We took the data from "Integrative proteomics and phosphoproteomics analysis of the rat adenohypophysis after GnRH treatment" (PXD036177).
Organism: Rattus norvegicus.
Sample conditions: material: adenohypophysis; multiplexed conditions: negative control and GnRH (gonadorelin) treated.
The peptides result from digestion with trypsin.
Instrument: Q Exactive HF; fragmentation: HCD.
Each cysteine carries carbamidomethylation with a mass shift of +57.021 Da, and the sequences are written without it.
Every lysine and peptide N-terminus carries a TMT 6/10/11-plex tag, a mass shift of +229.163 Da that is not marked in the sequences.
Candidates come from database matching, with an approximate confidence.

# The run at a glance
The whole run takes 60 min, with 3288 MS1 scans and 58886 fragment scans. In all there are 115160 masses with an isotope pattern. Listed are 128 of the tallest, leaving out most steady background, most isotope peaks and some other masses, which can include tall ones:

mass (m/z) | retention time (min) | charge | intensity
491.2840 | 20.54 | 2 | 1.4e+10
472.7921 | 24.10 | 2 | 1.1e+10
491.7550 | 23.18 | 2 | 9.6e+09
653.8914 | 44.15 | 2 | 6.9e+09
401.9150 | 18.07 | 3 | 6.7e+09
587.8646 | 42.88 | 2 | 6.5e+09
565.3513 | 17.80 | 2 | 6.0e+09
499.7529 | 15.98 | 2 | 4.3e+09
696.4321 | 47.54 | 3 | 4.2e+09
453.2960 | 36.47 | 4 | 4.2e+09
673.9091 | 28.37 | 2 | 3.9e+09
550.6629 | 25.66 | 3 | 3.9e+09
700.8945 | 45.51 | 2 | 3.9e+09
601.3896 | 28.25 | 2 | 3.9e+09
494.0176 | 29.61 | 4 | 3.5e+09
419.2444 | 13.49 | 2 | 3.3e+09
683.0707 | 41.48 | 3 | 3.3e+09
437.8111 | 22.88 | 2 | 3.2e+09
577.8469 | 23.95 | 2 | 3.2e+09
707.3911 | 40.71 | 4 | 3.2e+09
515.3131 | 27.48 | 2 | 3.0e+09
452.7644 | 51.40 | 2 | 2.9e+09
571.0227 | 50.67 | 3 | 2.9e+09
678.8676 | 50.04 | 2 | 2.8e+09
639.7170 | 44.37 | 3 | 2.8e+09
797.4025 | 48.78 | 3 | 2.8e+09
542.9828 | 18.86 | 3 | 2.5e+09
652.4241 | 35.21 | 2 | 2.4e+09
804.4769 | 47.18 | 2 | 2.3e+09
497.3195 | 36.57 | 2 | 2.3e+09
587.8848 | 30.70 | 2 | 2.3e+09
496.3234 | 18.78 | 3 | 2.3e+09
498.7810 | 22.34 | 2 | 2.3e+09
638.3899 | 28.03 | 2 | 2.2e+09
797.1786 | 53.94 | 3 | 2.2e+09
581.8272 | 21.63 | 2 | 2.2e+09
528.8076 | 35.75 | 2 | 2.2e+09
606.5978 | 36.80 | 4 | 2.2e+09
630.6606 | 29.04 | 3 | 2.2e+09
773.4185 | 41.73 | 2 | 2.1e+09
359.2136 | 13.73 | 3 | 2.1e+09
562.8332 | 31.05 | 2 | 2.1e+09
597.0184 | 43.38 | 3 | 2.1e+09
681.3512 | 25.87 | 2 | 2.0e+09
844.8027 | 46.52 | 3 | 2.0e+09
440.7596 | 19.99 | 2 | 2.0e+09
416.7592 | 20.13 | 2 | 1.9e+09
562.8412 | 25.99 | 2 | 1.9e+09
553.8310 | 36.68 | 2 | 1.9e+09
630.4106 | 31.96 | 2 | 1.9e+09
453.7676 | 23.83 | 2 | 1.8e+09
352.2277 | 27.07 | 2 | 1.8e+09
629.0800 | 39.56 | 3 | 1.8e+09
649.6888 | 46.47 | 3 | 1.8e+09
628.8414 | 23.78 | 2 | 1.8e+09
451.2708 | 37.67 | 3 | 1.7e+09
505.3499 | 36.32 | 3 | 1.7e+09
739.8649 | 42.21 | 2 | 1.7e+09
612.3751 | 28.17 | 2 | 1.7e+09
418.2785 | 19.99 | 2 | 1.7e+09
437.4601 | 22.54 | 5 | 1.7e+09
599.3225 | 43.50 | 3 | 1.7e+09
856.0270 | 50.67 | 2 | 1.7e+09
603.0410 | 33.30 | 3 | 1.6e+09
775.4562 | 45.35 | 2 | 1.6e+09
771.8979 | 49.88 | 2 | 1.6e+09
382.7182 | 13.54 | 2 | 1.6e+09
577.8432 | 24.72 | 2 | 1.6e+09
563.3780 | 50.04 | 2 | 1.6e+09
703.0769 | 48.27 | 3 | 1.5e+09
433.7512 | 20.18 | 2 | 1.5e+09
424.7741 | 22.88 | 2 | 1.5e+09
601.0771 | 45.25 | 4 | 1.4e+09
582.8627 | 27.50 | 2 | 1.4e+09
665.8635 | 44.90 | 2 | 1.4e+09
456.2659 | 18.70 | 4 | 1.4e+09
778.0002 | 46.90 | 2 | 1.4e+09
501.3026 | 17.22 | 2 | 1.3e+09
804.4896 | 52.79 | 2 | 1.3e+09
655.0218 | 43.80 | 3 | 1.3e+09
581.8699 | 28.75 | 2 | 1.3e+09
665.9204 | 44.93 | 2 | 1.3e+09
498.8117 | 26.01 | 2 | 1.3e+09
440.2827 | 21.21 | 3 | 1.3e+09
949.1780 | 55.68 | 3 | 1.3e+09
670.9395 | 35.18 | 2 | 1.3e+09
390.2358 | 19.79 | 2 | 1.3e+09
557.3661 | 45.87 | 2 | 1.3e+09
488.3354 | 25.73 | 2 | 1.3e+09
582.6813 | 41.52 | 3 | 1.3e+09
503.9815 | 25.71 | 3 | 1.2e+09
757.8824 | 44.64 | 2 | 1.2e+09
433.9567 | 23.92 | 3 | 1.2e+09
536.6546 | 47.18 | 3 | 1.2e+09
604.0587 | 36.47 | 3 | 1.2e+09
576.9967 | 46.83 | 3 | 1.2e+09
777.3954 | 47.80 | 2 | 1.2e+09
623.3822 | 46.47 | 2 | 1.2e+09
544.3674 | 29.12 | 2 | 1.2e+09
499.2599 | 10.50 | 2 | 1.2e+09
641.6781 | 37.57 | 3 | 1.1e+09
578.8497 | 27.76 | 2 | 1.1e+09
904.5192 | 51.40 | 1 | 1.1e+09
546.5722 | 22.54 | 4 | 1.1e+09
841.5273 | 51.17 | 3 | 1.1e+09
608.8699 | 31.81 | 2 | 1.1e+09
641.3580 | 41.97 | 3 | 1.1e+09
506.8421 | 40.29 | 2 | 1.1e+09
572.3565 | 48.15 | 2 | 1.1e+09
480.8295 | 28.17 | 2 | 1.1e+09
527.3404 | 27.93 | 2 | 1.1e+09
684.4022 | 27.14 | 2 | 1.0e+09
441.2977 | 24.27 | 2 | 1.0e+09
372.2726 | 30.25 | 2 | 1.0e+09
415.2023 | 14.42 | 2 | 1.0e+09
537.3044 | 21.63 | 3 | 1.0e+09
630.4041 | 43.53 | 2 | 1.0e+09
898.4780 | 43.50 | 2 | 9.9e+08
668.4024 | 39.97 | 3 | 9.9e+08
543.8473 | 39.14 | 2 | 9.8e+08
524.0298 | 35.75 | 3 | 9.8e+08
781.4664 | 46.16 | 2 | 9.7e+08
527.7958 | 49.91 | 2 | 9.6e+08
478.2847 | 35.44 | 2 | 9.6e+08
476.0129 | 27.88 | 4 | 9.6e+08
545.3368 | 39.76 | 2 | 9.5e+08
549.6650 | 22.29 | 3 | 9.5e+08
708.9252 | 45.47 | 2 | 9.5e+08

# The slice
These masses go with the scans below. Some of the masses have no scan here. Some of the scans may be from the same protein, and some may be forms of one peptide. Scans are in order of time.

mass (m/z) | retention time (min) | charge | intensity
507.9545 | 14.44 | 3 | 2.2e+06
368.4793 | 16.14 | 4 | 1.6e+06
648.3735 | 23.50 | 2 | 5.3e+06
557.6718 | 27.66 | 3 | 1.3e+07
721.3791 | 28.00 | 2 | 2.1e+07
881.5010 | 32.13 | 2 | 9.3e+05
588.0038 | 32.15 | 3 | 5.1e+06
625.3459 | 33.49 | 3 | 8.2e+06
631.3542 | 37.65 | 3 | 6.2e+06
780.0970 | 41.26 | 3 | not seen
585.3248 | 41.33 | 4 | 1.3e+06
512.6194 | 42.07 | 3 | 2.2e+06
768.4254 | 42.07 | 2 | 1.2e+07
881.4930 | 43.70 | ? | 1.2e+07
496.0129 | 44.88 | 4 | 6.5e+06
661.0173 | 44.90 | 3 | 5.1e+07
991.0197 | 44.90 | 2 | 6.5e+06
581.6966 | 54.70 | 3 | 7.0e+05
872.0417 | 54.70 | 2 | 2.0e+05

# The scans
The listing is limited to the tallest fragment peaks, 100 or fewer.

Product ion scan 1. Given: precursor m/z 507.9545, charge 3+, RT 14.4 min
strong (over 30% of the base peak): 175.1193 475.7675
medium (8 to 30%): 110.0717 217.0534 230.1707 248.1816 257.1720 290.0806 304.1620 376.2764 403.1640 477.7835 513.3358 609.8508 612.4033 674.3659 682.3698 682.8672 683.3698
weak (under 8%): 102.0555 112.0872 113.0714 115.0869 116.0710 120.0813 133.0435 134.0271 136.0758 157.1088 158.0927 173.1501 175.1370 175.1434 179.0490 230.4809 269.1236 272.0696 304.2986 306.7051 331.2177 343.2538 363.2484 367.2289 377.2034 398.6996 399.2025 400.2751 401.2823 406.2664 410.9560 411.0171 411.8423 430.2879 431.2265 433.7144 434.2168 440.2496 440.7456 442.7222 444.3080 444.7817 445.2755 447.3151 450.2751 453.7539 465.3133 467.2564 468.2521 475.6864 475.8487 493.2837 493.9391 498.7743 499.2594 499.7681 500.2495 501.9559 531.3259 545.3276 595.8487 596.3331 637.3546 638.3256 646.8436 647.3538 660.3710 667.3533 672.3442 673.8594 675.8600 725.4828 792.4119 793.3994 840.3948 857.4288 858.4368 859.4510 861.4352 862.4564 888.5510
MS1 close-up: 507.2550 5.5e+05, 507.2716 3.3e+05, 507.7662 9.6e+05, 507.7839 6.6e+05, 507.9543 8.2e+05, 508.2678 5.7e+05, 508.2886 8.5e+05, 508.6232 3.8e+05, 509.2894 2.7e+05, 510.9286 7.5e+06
Annotated peaks: 175.1193 -> y1 +R, 304.1620 -> y2 +E, 331.2177 -> b1 +T, 444.3080 -> b2 +L, 401.2823 -> b3++ +K, 465.3133 -> b4++ +Q, 545.3276 -> b5++ +C, 609.8508 -> b6++ +E, 674.3659 -> b7++ +E, 157.1088 -> y1-H2O, 158.0927 -> y1-NH3, 501.9559 -> precursor-H2O+++, 102.0555 -> imm(E), 112.0872 -> imm(R-NH3), 133.0435 -> imm(C(cam)), 230.1707 -> intact tag
Potential peptides:
- TLKQCEER - very strong
Source protein: Lysosomal cobalamin transport escort protein LMBD1 (Lmbrd1, Q6AZ61)

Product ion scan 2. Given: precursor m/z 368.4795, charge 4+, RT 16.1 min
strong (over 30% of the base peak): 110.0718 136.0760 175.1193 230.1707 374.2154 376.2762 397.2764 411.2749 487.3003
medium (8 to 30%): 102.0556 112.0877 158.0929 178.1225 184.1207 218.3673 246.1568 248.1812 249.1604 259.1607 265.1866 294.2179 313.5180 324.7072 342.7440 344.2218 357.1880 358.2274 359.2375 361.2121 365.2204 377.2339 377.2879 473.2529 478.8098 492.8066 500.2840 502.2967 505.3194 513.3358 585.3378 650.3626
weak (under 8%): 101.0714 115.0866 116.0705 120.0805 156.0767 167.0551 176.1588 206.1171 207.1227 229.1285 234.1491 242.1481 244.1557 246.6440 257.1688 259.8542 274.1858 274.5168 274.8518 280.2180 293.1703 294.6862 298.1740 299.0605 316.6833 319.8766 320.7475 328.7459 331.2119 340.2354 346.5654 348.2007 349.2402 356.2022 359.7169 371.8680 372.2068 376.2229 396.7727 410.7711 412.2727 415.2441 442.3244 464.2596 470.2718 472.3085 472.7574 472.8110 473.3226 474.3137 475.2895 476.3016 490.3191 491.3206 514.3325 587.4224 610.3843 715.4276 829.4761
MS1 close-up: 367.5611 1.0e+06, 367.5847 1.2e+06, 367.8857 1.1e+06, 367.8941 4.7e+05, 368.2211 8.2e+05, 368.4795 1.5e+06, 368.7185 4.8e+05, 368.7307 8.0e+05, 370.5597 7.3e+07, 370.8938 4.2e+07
Annotated peaks: 175.1193 -> y1 +R, 246.1568 -> y2 +A, 374.2154 -> y3 +Q, 487.3003 -> y4 +L, 244.1557 -> y4++, 650.3626 -> y5 +Y, 294.2179 -> b1++ +K, 342.7440 -> b2++ +P, 411.2749 -> b3++ +H, 274.5168 -> b3+++, 492.8066 -> b4++ +Y, 158.0929 -> y1-NH3, 229.1285 -> y2-NH3, 356.2022 -> y3-H2O, 357.1880 -> y3-NH3, 470.2718 -> y4-NH3, 242.1481 -> internal-LQ, 101.0714 -> imm(Q), 110.0718 -> imm(H), 112.0877 -> imm(R-NH3), 136.0760 -> imm(Y), 230.1707 -> intact tag
Potential peptides:
- KPHYLQAR - very strong
Source protein: Divergent protein kinase domain 1A (Dipk1a, B2RYE8)

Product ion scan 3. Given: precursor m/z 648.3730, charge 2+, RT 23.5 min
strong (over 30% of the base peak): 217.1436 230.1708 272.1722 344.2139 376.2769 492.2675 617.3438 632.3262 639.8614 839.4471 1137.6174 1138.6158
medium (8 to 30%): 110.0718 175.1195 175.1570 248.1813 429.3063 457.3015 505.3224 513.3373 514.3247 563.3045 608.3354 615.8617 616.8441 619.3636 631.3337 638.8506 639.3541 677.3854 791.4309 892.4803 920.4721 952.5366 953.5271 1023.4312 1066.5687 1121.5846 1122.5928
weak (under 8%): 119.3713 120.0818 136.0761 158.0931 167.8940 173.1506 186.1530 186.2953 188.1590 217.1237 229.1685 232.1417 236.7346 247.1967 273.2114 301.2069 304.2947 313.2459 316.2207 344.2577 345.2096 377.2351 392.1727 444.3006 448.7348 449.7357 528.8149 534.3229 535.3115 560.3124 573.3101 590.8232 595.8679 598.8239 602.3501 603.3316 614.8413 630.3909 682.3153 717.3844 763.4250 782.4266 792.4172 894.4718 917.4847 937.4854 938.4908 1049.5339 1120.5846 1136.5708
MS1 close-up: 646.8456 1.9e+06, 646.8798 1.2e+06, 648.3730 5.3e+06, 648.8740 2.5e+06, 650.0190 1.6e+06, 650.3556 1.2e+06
Annotated peaks: 376.2769 -> y1 +K, 505.3224 -> y2 +E, 619.3636 -> y3 +N, 782.4266 -> y4 +Y, 839.4471 -> y5 +G, 952.5366 -> y6 +L, 344.2139 -> b1 +N, 457.3015 -> b2 +L, 514.3247 -> b3 +G, 677.3854 -> b4 +Y, 791.4309 -> b5 +N, 920.4721 -> b6 +E, 316.2207 -> a1, 429.3063 -> a2, 892.4803 -> a6, 639.8614 -> precursor-NH3++, 136.0761 -> imm(Y), 230.1708 -> intact tag
Potential peptides:
- NLGYNEK - very strong
Source protein: Divergent protein kinase domain 1A (Dipk1a, B2RYE8)

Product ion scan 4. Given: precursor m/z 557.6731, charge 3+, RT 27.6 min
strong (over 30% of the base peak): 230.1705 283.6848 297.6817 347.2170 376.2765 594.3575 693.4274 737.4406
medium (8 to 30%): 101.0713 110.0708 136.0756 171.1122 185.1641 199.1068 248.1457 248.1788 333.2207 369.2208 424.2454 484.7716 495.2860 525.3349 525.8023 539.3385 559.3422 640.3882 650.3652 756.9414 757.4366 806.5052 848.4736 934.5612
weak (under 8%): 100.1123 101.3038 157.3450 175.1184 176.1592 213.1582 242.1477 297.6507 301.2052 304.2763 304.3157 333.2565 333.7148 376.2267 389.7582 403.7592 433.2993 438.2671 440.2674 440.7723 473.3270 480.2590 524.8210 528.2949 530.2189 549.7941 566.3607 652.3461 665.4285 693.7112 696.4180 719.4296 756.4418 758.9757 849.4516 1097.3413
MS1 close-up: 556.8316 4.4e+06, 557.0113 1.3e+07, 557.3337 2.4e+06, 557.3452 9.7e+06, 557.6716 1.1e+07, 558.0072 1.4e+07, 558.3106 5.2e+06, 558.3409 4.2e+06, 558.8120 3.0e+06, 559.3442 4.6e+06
Annotated peaks: 376.2765 -> y1 +K, 539.3385 -> y2 +Y, 640.3882 -> y3 +T, 737.4406 -> y4 +P, 369.2208 -> y4++, 301.2052 -> b1 +A, 438.2671 -> b2 +H, 495.2860 -> b3 +G, 248.1457 -> b3++, 594.3575 -> b4 +V, 297.6817 -> b4++, 693.4274 -> b5 +V, 347.2170 -> b5++, 806.5052 -> b6 +I, 403.7592 -> b6++, 934.5612 -> b7 +Q, 719.4296 -> y4-H2O, 848.4736 -> y5-NH3, 424.2454 -> y5-H2O++, 566.3607 -> a4, 665.4285 -> a5, 171.1122 -> internal-PT-CO, 185.1641 -> internal-VI-CO, 199.1068 -> internal-PT, 213.1582 -> internal-VI, 242.1477 -> internal-IQ, 101.0713 -> imm(Q), 110.0708 -> imm(H), 136.0756 -> imm(Y), 230.1705 -> intact tag
Potential peptides:
- AHGVVIQPTYK - very strong
Source protein: OX-2 membrane glycoprotein (Cd200, P04218)

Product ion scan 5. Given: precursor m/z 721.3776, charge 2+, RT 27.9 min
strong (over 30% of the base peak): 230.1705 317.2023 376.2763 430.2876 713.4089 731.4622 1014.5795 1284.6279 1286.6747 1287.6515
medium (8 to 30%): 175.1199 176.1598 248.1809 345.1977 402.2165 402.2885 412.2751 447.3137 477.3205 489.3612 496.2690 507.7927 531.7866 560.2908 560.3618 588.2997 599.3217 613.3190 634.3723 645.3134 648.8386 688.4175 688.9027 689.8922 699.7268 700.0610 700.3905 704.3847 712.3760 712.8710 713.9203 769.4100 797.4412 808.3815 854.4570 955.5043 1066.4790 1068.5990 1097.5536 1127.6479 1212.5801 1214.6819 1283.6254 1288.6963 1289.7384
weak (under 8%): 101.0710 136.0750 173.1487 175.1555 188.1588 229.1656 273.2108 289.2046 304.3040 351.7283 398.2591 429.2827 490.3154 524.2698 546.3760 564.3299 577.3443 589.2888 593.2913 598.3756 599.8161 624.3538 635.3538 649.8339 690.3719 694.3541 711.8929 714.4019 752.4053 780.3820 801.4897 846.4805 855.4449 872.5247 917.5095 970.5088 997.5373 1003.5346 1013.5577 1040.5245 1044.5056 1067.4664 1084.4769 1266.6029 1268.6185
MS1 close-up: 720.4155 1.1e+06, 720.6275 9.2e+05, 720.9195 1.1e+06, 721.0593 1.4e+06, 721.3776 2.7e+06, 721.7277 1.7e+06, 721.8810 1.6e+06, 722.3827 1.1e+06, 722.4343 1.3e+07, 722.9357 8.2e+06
Annotated peaks: 376.2763 -> y1 +K, 490.3154 -> y2 +N, 577.3443 -> y3 +S, 634.3723 -> y4 +G, 797.4412 -> y5 +Y, 854.4570 -> y6 +G, 1040.5245 -> y7 +W, 1097.5536 -> y8 +G, 345.1977 -> b1 +D, 402.2165 -> b2 +G, 588.2997 -> b3 +W, 645.3134 -> b4 +G, 808.3815 -> b5 +Y, 1066.4790 -> b8 +GSN, 317.2023 -> a1, 780.3820 -> a5, 712.3760 -> precursor-H2O++, 712.8710 -> precursor-NH3++, 136.0750 -> imm(Y), 230.1705 -> intact tag
Potential peptides:
- DGWGYGSNK - very strong
Source protein: Scaffold attachment factor B1 (Safb, O88453)

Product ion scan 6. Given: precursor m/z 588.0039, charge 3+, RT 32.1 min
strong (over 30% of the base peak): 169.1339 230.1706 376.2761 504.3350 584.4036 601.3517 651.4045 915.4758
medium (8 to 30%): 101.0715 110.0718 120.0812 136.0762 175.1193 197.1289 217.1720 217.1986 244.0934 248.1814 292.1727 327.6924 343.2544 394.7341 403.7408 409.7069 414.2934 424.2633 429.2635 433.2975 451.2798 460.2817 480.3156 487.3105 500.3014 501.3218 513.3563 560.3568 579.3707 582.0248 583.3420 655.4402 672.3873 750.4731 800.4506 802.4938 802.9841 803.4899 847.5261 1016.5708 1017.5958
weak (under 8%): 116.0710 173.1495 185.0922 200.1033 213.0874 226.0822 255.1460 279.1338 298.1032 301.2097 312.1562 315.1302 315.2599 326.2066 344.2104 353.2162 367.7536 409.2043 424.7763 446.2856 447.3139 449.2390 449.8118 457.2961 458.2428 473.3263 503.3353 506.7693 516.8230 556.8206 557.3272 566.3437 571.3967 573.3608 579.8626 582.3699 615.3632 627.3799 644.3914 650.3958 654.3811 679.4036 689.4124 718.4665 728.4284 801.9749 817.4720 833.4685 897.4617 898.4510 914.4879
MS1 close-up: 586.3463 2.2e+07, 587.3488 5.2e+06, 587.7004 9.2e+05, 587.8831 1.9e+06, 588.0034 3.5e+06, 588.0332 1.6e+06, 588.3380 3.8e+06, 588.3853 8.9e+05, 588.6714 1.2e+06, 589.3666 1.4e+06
Annotated peaks: 376.2761 -> y1 +K, 504.3350 -> y2 +Q, 651.4045 -> y3 +F, 326.2066 -> y3++, 750.4731 -> y4 +V, 847.5261 -> y5 +P, 424.2633 -> y5++, 301.2097 -> b1 +A, 429.2635 -> b2 +Q, 500.3014 -> b3 +A, 601.3517 -> b4 +T, 672.3873 -> b5 +A, 800.4506 -> b6 +Q, 915.4758 -> b7 +D, 487.3105 -> y2-NH3, 583.3420 -> b4-H2O, 654.3811 -> b5-H2O, 897.4617 -> b7-H2O, 898.4510 -> b7-NH3, 573.3608 -> a4, 644.3914 -> a5, 312.1562 -> internal-DPV, 315.1302 -> internal-AQD, 101.0715 -> imm(Q), 120.0812 -> imm(F), 230.1706 -> intact tag
Potential peptides:
- AQATAQDPVFQK - very strong
Source protein: Transformation/transcription domain-associated protein (Trrap, A0ABK0M266)

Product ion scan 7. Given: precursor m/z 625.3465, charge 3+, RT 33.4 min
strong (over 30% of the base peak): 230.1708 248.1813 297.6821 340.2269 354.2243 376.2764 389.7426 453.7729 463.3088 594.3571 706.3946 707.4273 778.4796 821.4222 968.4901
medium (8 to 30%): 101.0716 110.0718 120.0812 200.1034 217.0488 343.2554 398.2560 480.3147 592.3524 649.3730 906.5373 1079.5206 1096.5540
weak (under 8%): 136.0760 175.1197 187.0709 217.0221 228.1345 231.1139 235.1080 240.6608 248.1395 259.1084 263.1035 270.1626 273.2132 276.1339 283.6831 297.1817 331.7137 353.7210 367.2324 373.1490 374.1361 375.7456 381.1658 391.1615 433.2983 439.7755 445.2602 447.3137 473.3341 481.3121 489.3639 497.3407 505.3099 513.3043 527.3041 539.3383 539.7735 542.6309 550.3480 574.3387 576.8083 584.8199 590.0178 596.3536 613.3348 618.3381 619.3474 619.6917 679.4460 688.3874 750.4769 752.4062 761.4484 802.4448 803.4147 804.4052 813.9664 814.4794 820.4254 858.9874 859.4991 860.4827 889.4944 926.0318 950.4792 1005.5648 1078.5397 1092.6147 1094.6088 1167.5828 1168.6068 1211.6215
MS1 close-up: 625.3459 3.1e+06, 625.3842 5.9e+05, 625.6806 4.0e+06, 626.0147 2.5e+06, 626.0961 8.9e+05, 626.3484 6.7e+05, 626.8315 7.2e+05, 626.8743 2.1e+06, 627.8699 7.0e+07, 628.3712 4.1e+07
Annotated peaks: 376.2764 -> y1 +K, 463.3088 -> y2 +S, 592.3524 -> y3 +E, 649.3730 -> y4 +G, 706.3946 -> y5 +G, 821.4222 -> y6 +D, 968.4901 -> y7 +F, 1096.5540 -> y8 +Q, 1167.5828 -> y9 +A, 343.2554 -> b1 +L, 480.3147 -> b2 +H, 240.6608 -> b2++, 594.3571 -> b3 +N, 297.6821 -> b3++, 354.2243 -> b4++ +L, 778.4796 -> b5 +A, 389.7426 -> b5++, 906.5373 -> b6 +Q, 453.7729 -> b6++, 527.3041 -> b7++ +F, 584.8199 -> b8++ +D, 613.3348 -> b9++ +G, 574.3387 -> y3-H2O, 688.3874 -> y5-H2O, 803.4147 -> y6-H2O, 950.4792 -> y7-H2O, 1078.5397 -> y8-H2O, 1079.5206 -> y8-NH3, 539.7735 -> y8-H2O++, 761.4484 -> b5-NH3, 445.2602 -> b6-NH3++, 619.3474 -> precursor-H2O+++, 187.0709 -> internal-GE, 200.1034 -> internal-AQ, 228.1345 -> internal-NL, 235.1080 -> internal-FD-CO, 248.1395 -> internal-QF-CO, 263.1035 -> internal-FD, 276.1339 -> internal-QF, 391.1615 -> internal-QFD, 101.0716 -> imm(Q), 110.0718 -> imm(H), 120.0812 -> imm(F), 230.1708 -> intact tag
Potential peptides:
- LHNLAQFDGGESK - very strong
Source protein: Transformation/transcription domain-associated protein (Trrap, A0ABK0M266)

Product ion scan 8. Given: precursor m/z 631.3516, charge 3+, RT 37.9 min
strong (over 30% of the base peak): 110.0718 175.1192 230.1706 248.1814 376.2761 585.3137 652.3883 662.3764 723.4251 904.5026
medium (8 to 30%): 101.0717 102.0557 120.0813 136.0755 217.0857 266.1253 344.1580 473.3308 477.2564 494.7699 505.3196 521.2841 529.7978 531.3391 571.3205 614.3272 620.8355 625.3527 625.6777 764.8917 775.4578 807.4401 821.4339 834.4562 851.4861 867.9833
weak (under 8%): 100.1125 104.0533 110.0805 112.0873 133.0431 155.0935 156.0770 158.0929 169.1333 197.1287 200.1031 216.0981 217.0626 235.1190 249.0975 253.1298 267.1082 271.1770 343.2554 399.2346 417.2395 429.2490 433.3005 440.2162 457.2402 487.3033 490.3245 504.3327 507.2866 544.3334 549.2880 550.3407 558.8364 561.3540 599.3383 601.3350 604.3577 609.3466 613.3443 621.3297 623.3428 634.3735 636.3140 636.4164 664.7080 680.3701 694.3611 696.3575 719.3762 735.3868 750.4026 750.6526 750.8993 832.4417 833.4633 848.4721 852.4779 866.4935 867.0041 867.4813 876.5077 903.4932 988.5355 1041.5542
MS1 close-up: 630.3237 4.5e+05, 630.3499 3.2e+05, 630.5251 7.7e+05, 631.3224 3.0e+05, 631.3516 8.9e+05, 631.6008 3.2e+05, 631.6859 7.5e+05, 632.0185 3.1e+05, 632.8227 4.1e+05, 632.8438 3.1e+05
Annotated peaks: 376.2761 -> y1 +K, 505.3196 -> y2 +E, 652.3883 -> y3 +F, 723.4251 -> y4 +A, 851.4861 -> y5 +Q, 988.5355 -> y6 +H, 494.7699 -> y6++, 531.3391 -> b3 +STL, 662.3764 -> b4 +M, 775.4578 -> b5 +L, 904.5026 -> b6 +E, 1041.5542 -> b7 +H, 521.2841 -> b7++, 585.3137 -> b8++ +Q, 620.8355 -> b9++ +A, 694.3611 -> b10++ +F, 487.3033 -> y2-H2O, 634.3735 -> y3-H2O, 833.4633 -> y5-H2O, 834.4562 -> y5-NH3, 417.2395 -> y5-H2O++, 876.5077 -> a6, 625.3527 -> precursor-H2O+++, 625.6777 -> precursor-NH3+++, 200.1031 -> internal-QA, 249.0975 -> internal-EH-H2O, 266.1253 -> internal-HQ, 267.1082 -> internal-EH, 101.0717 -> imm(Q), 102.0557 -> imm(E), 104.0533 -> imm(M), 110.0718 -> imm(H), 120.0813 -> imm(F), 230.1706 -> intact tag
Potential peptides:
- STLMLEHQAFEK - very strong
Source protein: Transformation/transcription domain-associated protein (Trrap, A0ABK0M266)

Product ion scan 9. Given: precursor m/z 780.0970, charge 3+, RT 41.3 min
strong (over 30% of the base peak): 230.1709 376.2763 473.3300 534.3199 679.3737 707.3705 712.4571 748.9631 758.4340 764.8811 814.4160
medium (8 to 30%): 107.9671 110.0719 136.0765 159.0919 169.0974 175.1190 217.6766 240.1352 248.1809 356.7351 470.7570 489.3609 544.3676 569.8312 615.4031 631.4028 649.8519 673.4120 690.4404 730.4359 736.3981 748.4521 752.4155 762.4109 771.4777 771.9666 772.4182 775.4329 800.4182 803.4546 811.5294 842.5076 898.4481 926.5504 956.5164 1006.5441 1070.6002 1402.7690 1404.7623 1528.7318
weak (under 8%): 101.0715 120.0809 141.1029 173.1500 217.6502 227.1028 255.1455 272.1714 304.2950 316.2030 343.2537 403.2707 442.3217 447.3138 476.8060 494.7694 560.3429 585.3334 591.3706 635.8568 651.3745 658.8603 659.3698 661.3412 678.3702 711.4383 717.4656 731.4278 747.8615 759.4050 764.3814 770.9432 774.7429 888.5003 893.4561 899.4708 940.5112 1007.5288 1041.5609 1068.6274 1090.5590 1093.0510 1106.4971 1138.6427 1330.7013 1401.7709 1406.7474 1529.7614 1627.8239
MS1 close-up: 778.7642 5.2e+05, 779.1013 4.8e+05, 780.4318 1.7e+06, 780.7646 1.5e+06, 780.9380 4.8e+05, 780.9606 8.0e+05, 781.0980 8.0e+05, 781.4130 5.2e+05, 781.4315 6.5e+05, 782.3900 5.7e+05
Annotated peaks: 376.2763 -> y1 +K, 473.3300 -> y2 +P, 544.3676 -> y3 +A, 615.4031 -> y4 +A, 712.4571 -> y5 +P, 356.7351 -> y5++, 811.5294 -> y6 +V, 926.5504 -> y7 +D, 403.2707 -> b3++ +KFA, 476.8060 -> b4++ +F, 534.3199 -> b5++ +D, 569.8312 -> b6++ +A, 649.8519 -> b7++ +C, 764.3814 -> b9++ +ND, 717.4656 -> b2-NH3, 240.1352 -> internal-PAA, 120.0809 -> imm(F), 230.1709 -> intact tag
Potential peptides:
- KFAFDACNDVPAAPK - strong
Source protein: Scaffold attachment factor B1 (Safb, O88453)

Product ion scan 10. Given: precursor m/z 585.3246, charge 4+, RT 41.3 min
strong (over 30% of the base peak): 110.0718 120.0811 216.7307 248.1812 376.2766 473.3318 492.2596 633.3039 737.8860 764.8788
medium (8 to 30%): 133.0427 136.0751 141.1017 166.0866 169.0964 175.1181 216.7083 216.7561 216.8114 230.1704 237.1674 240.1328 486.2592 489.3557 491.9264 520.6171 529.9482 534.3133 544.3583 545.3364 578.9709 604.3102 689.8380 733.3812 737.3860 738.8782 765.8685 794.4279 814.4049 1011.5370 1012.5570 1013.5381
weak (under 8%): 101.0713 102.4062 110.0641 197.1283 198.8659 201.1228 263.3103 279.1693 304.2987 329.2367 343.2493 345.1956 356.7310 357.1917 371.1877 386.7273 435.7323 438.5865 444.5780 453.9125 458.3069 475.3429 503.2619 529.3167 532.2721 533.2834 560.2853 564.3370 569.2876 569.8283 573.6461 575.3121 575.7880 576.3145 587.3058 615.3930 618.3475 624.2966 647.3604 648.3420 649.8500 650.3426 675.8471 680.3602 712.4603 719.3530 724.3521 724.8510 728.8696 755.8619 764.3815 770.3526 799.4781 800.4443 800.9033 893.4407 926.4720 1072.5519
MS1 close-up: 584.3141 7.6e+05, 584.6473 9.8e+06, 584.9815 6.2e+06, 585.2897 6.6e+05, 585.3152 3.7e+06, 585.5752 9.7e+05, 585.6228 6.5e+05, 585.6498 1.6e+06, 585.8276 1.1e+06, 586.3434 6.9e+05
The same neutral mass as scan 9, in a different charge state and at about the same time. Recurring here: scan 9's b7++, b9++, y1, y2, y3, y4, y5 and y5++.
Annotated peaks: 376.2766 -> y1 +K, 473.3318 -> y2 +P, 237.1674 -> y2++, 544.3583 -> y3 +A, 615.3930 -> y4 +A, 712.4603 -> y5 +P, 356.7310 -> y5++, 534.3133 -> b5++, 569.8283 -> b6++ +A, 649.8500 -> b7++ +C, 764.3815 -> b9++ +ND, 755.8619 -> b9-NH3++, 120.0811 -> imm(F), 133.0427 -> imm(C(cam)), 230.1704 -> intact tag
Potential peptides:
- KFAFDACNDVPAAPK - strong
Source protein: Scaffold attachment factor B1 (Safb, O88453)

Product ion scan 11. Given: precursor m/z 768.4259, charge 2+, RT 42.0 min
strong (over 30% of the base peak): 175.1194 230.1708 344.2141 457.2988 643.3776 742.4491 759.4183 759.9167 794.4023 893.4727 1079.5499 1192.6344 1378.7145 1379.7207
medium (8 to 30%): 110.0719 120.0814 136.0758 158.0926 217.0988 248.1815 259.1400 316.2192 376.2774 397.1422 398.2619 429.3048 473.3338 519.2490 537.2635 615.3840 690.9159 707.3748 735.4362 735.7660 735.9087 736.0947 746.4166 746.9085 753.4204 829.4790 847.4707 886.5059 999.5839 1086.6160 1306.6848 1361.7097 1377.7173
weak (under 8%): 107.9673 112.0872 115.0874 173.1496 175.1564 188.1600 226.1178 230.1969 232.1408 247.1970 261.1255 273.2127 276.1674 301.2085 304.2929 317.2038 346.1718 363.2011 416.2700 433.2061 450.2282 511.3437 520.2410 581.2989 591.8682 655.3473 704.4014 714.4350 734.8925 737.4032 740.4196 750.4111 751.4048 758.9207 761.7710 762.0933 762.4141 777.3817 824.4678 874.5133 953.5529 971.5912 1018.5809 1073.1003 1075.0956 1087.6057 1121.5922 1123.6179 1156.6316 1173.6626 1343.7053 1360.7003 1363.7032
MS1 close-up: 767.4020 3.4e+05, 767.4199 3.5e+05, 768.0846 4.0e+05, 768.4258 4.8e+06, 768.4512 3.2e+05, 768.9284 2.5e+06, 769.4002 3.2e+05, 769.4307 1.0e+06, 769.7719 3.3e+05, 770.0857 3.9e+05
Annotated peaks: 175.1194 -> y1 +R, 276.1674 -> y2 +T, 363.2011 -> y3 +S, 450.2282 -> y4 +S, 537.2635 -> y5 +S, 707.3748 -> y7 +GL, 794.4023 -> y8 +S, 893.4727 -> y9 +V, 1079.5499 -> y10 +W, 1192.6344 -> y11 +L, 344.2141 -> b1 +N, 457.2988 -> b2 +L, 643.3776 -> b3 +W, 742.4491 -> b4 +V, 829.4790 -> b5 +S, 886.5059 -> b6 +G, 999.5839 -> b7 +L, 1086.6160 -> b8 +S, 158.0926 -> y1-NH3, 259.1400 -> y2-NH3, 346.1718 -> y3-NH3, 433.2061 -> y4-NH3, 519.2490 -> y5-H2O, 520.2410 -> y5-NH3, 777.3817 -> y8-NH3, 1156.6316 -> b9-NH3, 316.2192 -> a1, 429.3048 -> a2, 615.3840 -> a3, 971.5912 -> a7, 759.4183 -> precursor-H2O++, 759.9167 -> precursor-NH3++, 112.0872 -> imm(R-NH3), 230.1708 -> intact tag
Potential peptides:
- NLWVSGLSSSTR - very strong
Source protein: a variant or close relative of Scaffold attachment factor B1 (Safb, O88453)

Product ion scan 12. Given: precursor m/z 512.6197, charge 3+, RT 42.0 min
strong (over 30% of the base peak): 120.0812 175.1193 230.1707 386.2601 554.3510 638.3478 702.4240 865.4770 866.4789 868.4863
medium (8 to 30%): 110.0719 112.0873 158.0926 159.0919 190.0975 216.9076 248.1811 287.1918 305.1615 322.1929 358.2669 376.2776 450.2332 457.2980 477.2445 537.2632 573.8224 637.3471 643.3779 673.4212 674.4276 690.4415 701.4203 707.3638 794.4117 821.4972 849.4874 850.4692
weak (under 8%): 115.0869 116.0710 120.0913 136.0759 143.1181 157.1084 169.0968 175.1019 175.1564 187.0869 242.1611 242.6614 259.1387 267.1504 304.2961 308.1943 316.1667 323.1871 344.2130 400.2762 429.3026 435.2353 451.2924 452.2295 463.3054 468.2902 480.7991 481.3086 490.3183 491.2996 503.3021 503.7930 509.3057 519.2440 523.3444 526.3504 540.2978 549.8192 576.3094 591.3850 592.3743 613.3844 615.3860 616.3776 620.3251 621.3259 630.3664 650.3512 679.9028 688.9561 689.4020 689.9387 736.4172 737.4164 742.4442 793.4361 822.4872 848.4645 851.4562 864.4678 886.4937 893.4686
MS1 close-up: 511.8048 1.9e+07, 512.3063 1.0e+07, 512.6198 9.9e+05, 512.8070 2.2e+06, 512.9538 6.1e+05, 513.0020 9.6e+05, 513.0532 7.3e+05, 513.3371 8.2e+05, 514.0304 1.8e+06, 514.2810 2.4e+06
Same neutral mass as scan 11, in a different charge state and at about the same time. The peaks in common include that scan's b4, b6, y1, y4, y5, y7, y8 and y9.
Annotated peaks: 175.1193 -> y1 +R, 450.2332 -> y4 +SST, 537.2632 -> y5 +S, 650.3512 -> y6 +L, 707.3638 -> y7 +G, 794.4117 -> y8 +S, 893.4686 -> y9 +V, 344.2130 -> b1 +N, 457.2980 -> b2 +L, 643.3779 -> b3 +W, 742.4442 -> b4 +V, 886.4937 -> b6 +SG, 157.1084 -> y1-H2O, 158.0926 -> y1-NH3, 259.1387 -> y2-NH3, 868.4863 -> b6-H2O, 429.3026 -> a2, 615.3860 -> a3, 112.0873 -> imm(R-NH3), 159.0919 -> imm(W), 230.1707 -> intact tag
Potential peptides:
- NLWVSGLSSSTR - very strong
Source protein: a variant or close relative of Scaffold attachment factor B1 (Safb, O88453)
Another precursor seems to contribute: GVPAFFR (2+, m/z 511.81): 386.2601 -> b2, 540.2978 -> y4, 554.3510 -> b4, 637.3471 -> y5, 701.4203 -> b5, 736.4172 -> y6

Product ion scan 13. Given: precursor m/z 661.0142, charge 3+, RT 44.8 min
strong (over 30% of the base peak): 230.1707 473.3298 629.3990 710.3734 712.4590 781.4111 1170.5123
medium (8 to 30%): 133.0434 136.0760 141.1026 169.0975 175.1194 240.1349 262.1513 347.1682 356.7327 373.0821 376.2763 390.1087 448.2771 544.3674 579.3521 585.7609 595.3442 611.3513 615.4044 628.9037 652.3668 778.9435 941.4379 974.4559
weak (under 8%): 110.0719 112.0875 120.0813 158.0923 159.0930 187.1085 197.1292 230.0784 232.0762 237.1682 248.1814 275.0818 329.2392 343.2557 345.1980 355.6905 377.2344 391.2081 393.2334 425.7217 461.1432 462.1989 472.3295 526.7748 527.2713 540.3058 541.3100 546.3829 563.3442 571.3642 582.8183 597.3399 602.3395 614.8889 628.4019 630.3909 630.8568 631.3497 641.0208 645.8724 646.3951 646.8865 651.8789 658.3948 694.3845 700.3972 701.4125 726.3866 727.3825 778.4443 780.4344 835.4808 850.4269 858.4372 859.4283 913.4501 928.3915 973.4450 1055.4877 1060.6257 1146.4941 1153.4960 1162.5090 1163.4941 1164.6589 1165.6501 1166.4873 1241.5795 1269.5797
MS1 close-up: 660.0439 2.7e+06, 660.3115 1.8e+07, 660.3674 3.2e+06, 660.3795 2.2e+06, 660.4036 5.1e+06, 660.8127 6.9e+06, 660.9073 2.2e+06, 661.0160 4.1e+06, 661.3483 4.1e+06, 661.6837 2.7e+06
Relative to scan 9, the neutral mass is about 357.25 Da lighter. The peaks in common include scan 9's y1, y2, y3, y4, y5 and y5++.
Annotated peaks: 376.2763 -> y1 +K, 473.3298 -> y2 +P, 237.1682 -> y2++, 544.3674 -> y3 +A, 615.4044 -> y4 +A, 712.4590 -> y5 +P, 356.7327 -> y5++, 448.2771 -> b2 +FA, 595.3442 -> b3 +F, 710.3734 -> b4 +D, 781.4111 -> b5 +A, 941.4379 -> b6 +C, 1055.4877 -> b7 +N, 1170.5123 -> b8 +D, 1269.5797 -> b9 +V, 1153.4960 -> b8-NH3, 913.4501 -> a6, 1241.5795 -> a9, 141.1026 -> internal-PA-CO, 169.0975 -> internal-PA, 197.1292 -> internal-VP, 230.0784 -> internal-ND, 232.0762 -> internal-AC, 240.1349 -> internal-PAA, 275.0818 -> internal-CN, 390.1087 -> internal-CND, 461.1432 -> internal-DACN, 120.0813 -> imm(F), 133.0434 -> imm(C(cam)), 230.1707 -> intact tag
Potential peptides:
- FAFDACNDVPAAPK - very strong
Source protein: Scaffold attachment factor B1 (Safb, O88453)

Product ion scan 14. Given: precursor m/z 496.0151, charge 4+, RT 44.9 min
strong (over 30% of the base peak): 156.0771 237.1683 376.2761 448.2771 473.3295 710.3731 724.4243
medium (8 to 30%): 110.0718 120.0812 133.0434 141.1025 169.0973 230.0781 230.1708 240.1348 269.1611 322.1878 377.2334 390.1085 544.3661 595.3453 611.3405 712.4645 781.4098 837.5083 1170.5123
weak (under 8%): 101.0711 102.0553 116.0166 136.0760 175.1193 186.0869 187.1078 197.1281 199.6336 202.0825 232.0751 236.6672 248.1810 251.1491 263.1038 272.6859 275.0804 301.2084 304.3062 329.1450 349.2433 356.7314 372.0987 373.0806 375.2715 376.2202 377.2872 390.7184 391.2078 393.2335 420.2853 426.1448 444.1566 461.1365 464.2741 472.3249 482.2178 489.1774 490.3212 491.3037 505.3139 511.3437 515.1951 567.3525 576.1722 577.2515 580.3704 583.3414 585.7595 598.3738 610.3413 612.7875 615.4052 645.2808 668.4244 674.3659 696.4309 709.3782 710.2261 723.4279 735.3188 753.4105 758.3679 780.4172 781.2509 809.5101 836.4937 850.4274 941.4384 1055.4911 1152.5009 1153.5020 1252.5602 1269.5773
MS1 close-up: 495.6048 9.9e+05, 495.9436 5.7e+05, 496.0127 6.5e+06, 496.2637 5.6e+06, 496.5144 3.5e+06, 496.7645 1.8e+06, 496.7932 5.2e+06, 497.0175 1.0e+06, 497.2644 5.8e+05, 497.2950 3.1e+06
The same neutral mass as scan 13, in a different charge state and at about the same time. The peaks in common include that scan's b8, b9, y1, y2, y2++, y3, y4 and y5++.
Annotated peaks: 376.2761 -> y1 +K, 473.3295 -> y2 +P, 237.1683 -> y2++, 544.3661 -> y3 +A, 272.6859 -> y3++, 615.4052 -> y4 +A, 356.7314 -> y5++ +P, 448.2771 -> b2 +FA, 595.3453 -> b3 +F, 710.3731 -> b4 +D, 781.4098 -> b5 +A, 941.4384 -> b6 +C, 1055.4911 -> b7 +N, 1170.5123 -> b8 +D, 1269.5773 -> b9 +V, 598.3738 -> y4-NH3, 1152.5009 -> b8-H2O, 1252.5602 -> b9-NH3, 349.2433 -> a1, 420.2853 -> a2, 567.3525 -> a3, 753.4105 -> a5, 141.1025 -> internal-PA-CO, 169.0973 -> internal-PA, 197.1281 -> internal-VP, 202.0825 -> internal-ND-CO, 230.0781 -> internal-ND, 232.0751 -> internal-AC, 240.1348 -> internal-PAA, 263.1038 -> internal-FD, 275.0804 -> internal-CN, 329.1450 -> internal-NDV, 390.1085 -> internal-CND, 489.1774 -> internal-CNDV, 120.0812 -> imm(F), 133.0434 -> imm(C(cam)), 230.1708 -> intact tag
Potential peptides:
- FAFDACNDVPAAPK - very strong
Source protein: Scaffold attachment factor B1 (Safb, O88453)

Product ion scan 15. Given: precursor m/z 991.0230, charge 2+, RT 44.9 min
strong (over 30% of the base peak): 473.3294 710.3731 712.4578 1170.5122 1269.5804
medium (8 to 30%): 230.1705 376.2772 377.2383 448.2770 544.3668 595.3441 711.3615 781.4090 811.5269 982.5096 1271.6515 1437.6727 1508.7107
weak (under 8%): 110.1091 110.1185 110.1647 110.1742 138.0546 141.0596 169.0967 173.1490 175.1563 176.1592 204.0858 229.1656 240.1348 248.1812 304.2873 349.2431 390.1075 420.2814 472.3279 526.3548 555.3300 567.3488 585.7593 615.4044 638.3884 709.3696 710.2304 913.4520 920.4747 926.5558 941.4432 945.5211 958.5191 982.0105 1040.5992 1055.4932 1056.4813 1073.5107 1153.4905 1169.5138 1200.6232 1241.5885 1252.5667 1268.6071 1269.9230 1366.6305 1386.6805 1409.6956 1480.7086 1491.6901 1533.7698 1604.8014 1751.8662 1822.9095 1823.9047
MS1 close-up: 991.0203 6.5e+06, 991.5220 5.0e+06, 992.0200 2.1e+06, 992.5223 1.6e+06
The same neutral mass as scan 14, in a different charge state and at about the same time. The peaks in common include scan 14's b6, b7, b8, b9, y1, y2, y3 and y4.
Annotated peaks: 376.2772 -> y1 +K, 473.3294 -> y2 +P, 544.3668 -> y3 +A, 615.4044 -> y4 +A, 712.4578 -> y5 +P, 811.5269 -> y6 +V, 926.5558 -> y7 +D, 1040.5992 -> y8 +N, 1200.6232 -> y9 +C, 1271.6515 -> y10 +A, 1386.6805 -> y11 +D, 1533.7698 -> y12 +F, 1604.8014 -> y13 +A, 377.2383 -> b1 +F, 448.2770 -> b2 +A, 595.3441 -> b3 +F, 710.3731 -> b4 +D, 781.4090 -> b5 +A, 941.4432 -> b6 +C, 1055.4932 -> b7 +N, 1170.5122 -> b8 +D, 1269.5804 -> b9 +V, 1366.6305 -> b10 +P, 1437.6727 -> b11 +A, 1508.7107 -> b12 +A, 526.3548 -> y3-H2O, 1153.4905 -> b8-NH3, 1252.5667 -> b9-NH3, 1491.6901 -> b12-NH3, 349.2431 -> a1, 420.2814 -> a2, 567.3488 -> a3, 913.4520 -> a6, 1241.5885 -> a9, 1480.7086 -> a12, 982.0105 -> precursor-H2O++, 982.5096 -> precursor-NH3++, 169.0967 -> internal-PA, 240.1348 -> internal-PAA, 390.1075 -> internal-CND, 230.1705 -> intact tag
Potential peptides:
- FAFDACNDVPAAPK - very strong
Source protein: Scaffold attachment factor B1 (Safb, O88453)

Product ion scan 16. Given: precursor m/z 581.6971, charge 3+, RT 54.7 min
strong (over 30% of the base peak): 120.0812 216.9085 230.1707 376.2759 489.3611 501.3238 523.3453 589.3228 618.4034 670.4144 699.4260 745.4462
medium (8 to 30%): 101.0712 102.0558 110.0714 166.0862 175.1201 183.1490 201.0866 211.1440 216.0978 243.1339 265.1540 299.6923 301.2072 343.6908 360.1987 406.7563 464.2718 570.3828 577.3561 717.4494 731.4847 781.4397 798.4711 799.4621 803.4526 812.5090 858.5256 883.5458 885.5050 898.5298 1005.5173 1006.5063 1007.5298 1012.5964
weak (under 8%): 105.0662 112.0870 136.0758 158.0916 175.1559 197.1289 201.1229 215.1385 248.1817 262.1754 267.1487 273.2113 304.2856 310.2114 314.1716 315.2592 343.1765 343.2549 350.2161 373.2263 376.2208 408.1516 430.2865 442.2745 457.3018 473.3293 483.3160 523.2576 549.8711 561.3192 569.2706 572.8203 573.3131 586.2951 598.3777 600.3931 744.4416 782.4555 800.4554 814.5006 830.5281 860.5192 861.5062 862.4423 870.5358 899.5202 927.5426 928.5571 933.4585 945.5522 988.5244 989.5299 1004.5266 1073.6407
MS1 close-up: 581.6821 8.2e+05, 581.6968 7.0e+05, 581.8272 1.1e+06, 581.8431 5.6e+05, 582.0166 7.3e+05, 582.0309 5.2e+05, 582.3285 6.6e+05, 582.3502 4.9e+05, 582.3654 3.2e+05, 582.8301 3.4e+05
Annotated peaks: 376.2759 -> y1 +K, 489.3611 -> y2 +L, 618.4034 -> y3 +E, 731.4847 -> y4 +L, 457.3018 -> b2 +NL, 570.3828 -> b3 +I, 699.4260 -> b4 +E, 812.5090 -> b5 +L, 883.5458 -> b6 +A, 1012.5964 -> b7 +E, 600.3931 -> y3-H2O, 314.1716 -> internal-ELA, 102.0558 -> imm(E), 230.1707 -> intact tag
Potential peptides:
- NLIELAELELK - very strong
Source protein: Sorting nexin (Snx32, F1LU14)

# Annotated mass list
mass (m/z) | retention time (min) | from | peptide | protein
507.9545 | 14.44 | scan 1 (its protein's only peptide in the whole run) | TLKQCEER | Lmbrd1 (rests on one peptide)
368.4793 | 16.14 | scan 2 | KPHYLQAR | Dipk1a
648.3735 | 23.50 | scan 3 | NLGYNEK | Dipk1a
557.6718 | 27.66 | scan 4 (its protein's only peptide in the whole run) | AHGVVIQPTYK | Cd200 (rests on one peptide)
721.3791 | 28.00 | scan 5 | DGWGYGSNK | Safb
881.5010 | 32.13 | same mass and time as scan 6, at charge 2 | AQATAQDPVFQK | Trrap
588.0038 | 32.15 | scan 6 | AQATAQDPVFQK | Trrap
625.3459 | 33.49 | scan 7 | LHNLAQFDGGESK | Trrap
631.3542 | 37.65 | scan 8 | STLMLEHQAFEK | Trrap
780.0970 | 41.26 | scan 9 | KFAFDACNDVPAAPK | Safb
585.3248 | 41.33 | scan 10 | KFAFDACNDVPAAPK | Safb
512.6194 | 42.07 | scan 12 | NLWVSGLSSSTR | a variant or close relative of Safb
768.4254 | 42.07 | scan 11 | NLWVSGLSSSTR | a variant or close relative of Safb
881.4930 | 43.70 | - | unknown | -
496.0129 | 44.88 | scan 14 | FAFDACNDVPAAPK | Safb
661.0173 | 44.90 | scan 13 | FAFDACNDVPAAPK | Safb
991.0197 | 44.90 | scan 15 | FAFDACNDVPAAPK | Safb
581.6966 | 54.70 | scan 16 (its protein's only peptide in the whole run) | NLIELAELELK | Snx32 (rests on one peptide)
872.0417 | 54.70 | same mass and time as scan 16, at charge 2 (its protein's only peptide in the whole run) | NLIELAELELK | Snx32 (rests on one peptide)

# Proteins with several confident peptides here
- Scans 2 and 3: 2 peptides of Divergent protein kinase domain 1A (Dipk1a, B2RYE8). These scans cover residues 13-20 and 299-305 of its 428 residues.
- Scans 5, 9, 10, 11, 12, 13, 14 and 15: 4 peptides of Scaffold attachment factor B1 (Safb, O88453) or of its close relatives.
- Scans 6, 7 and 8: 3 peptides of Transformation/transcription domain-associated protein (Trrap, A0ABK0M266). These scans cover residues 2713-2724, 3418-3429 and 3862-3874 of its 3899 residues.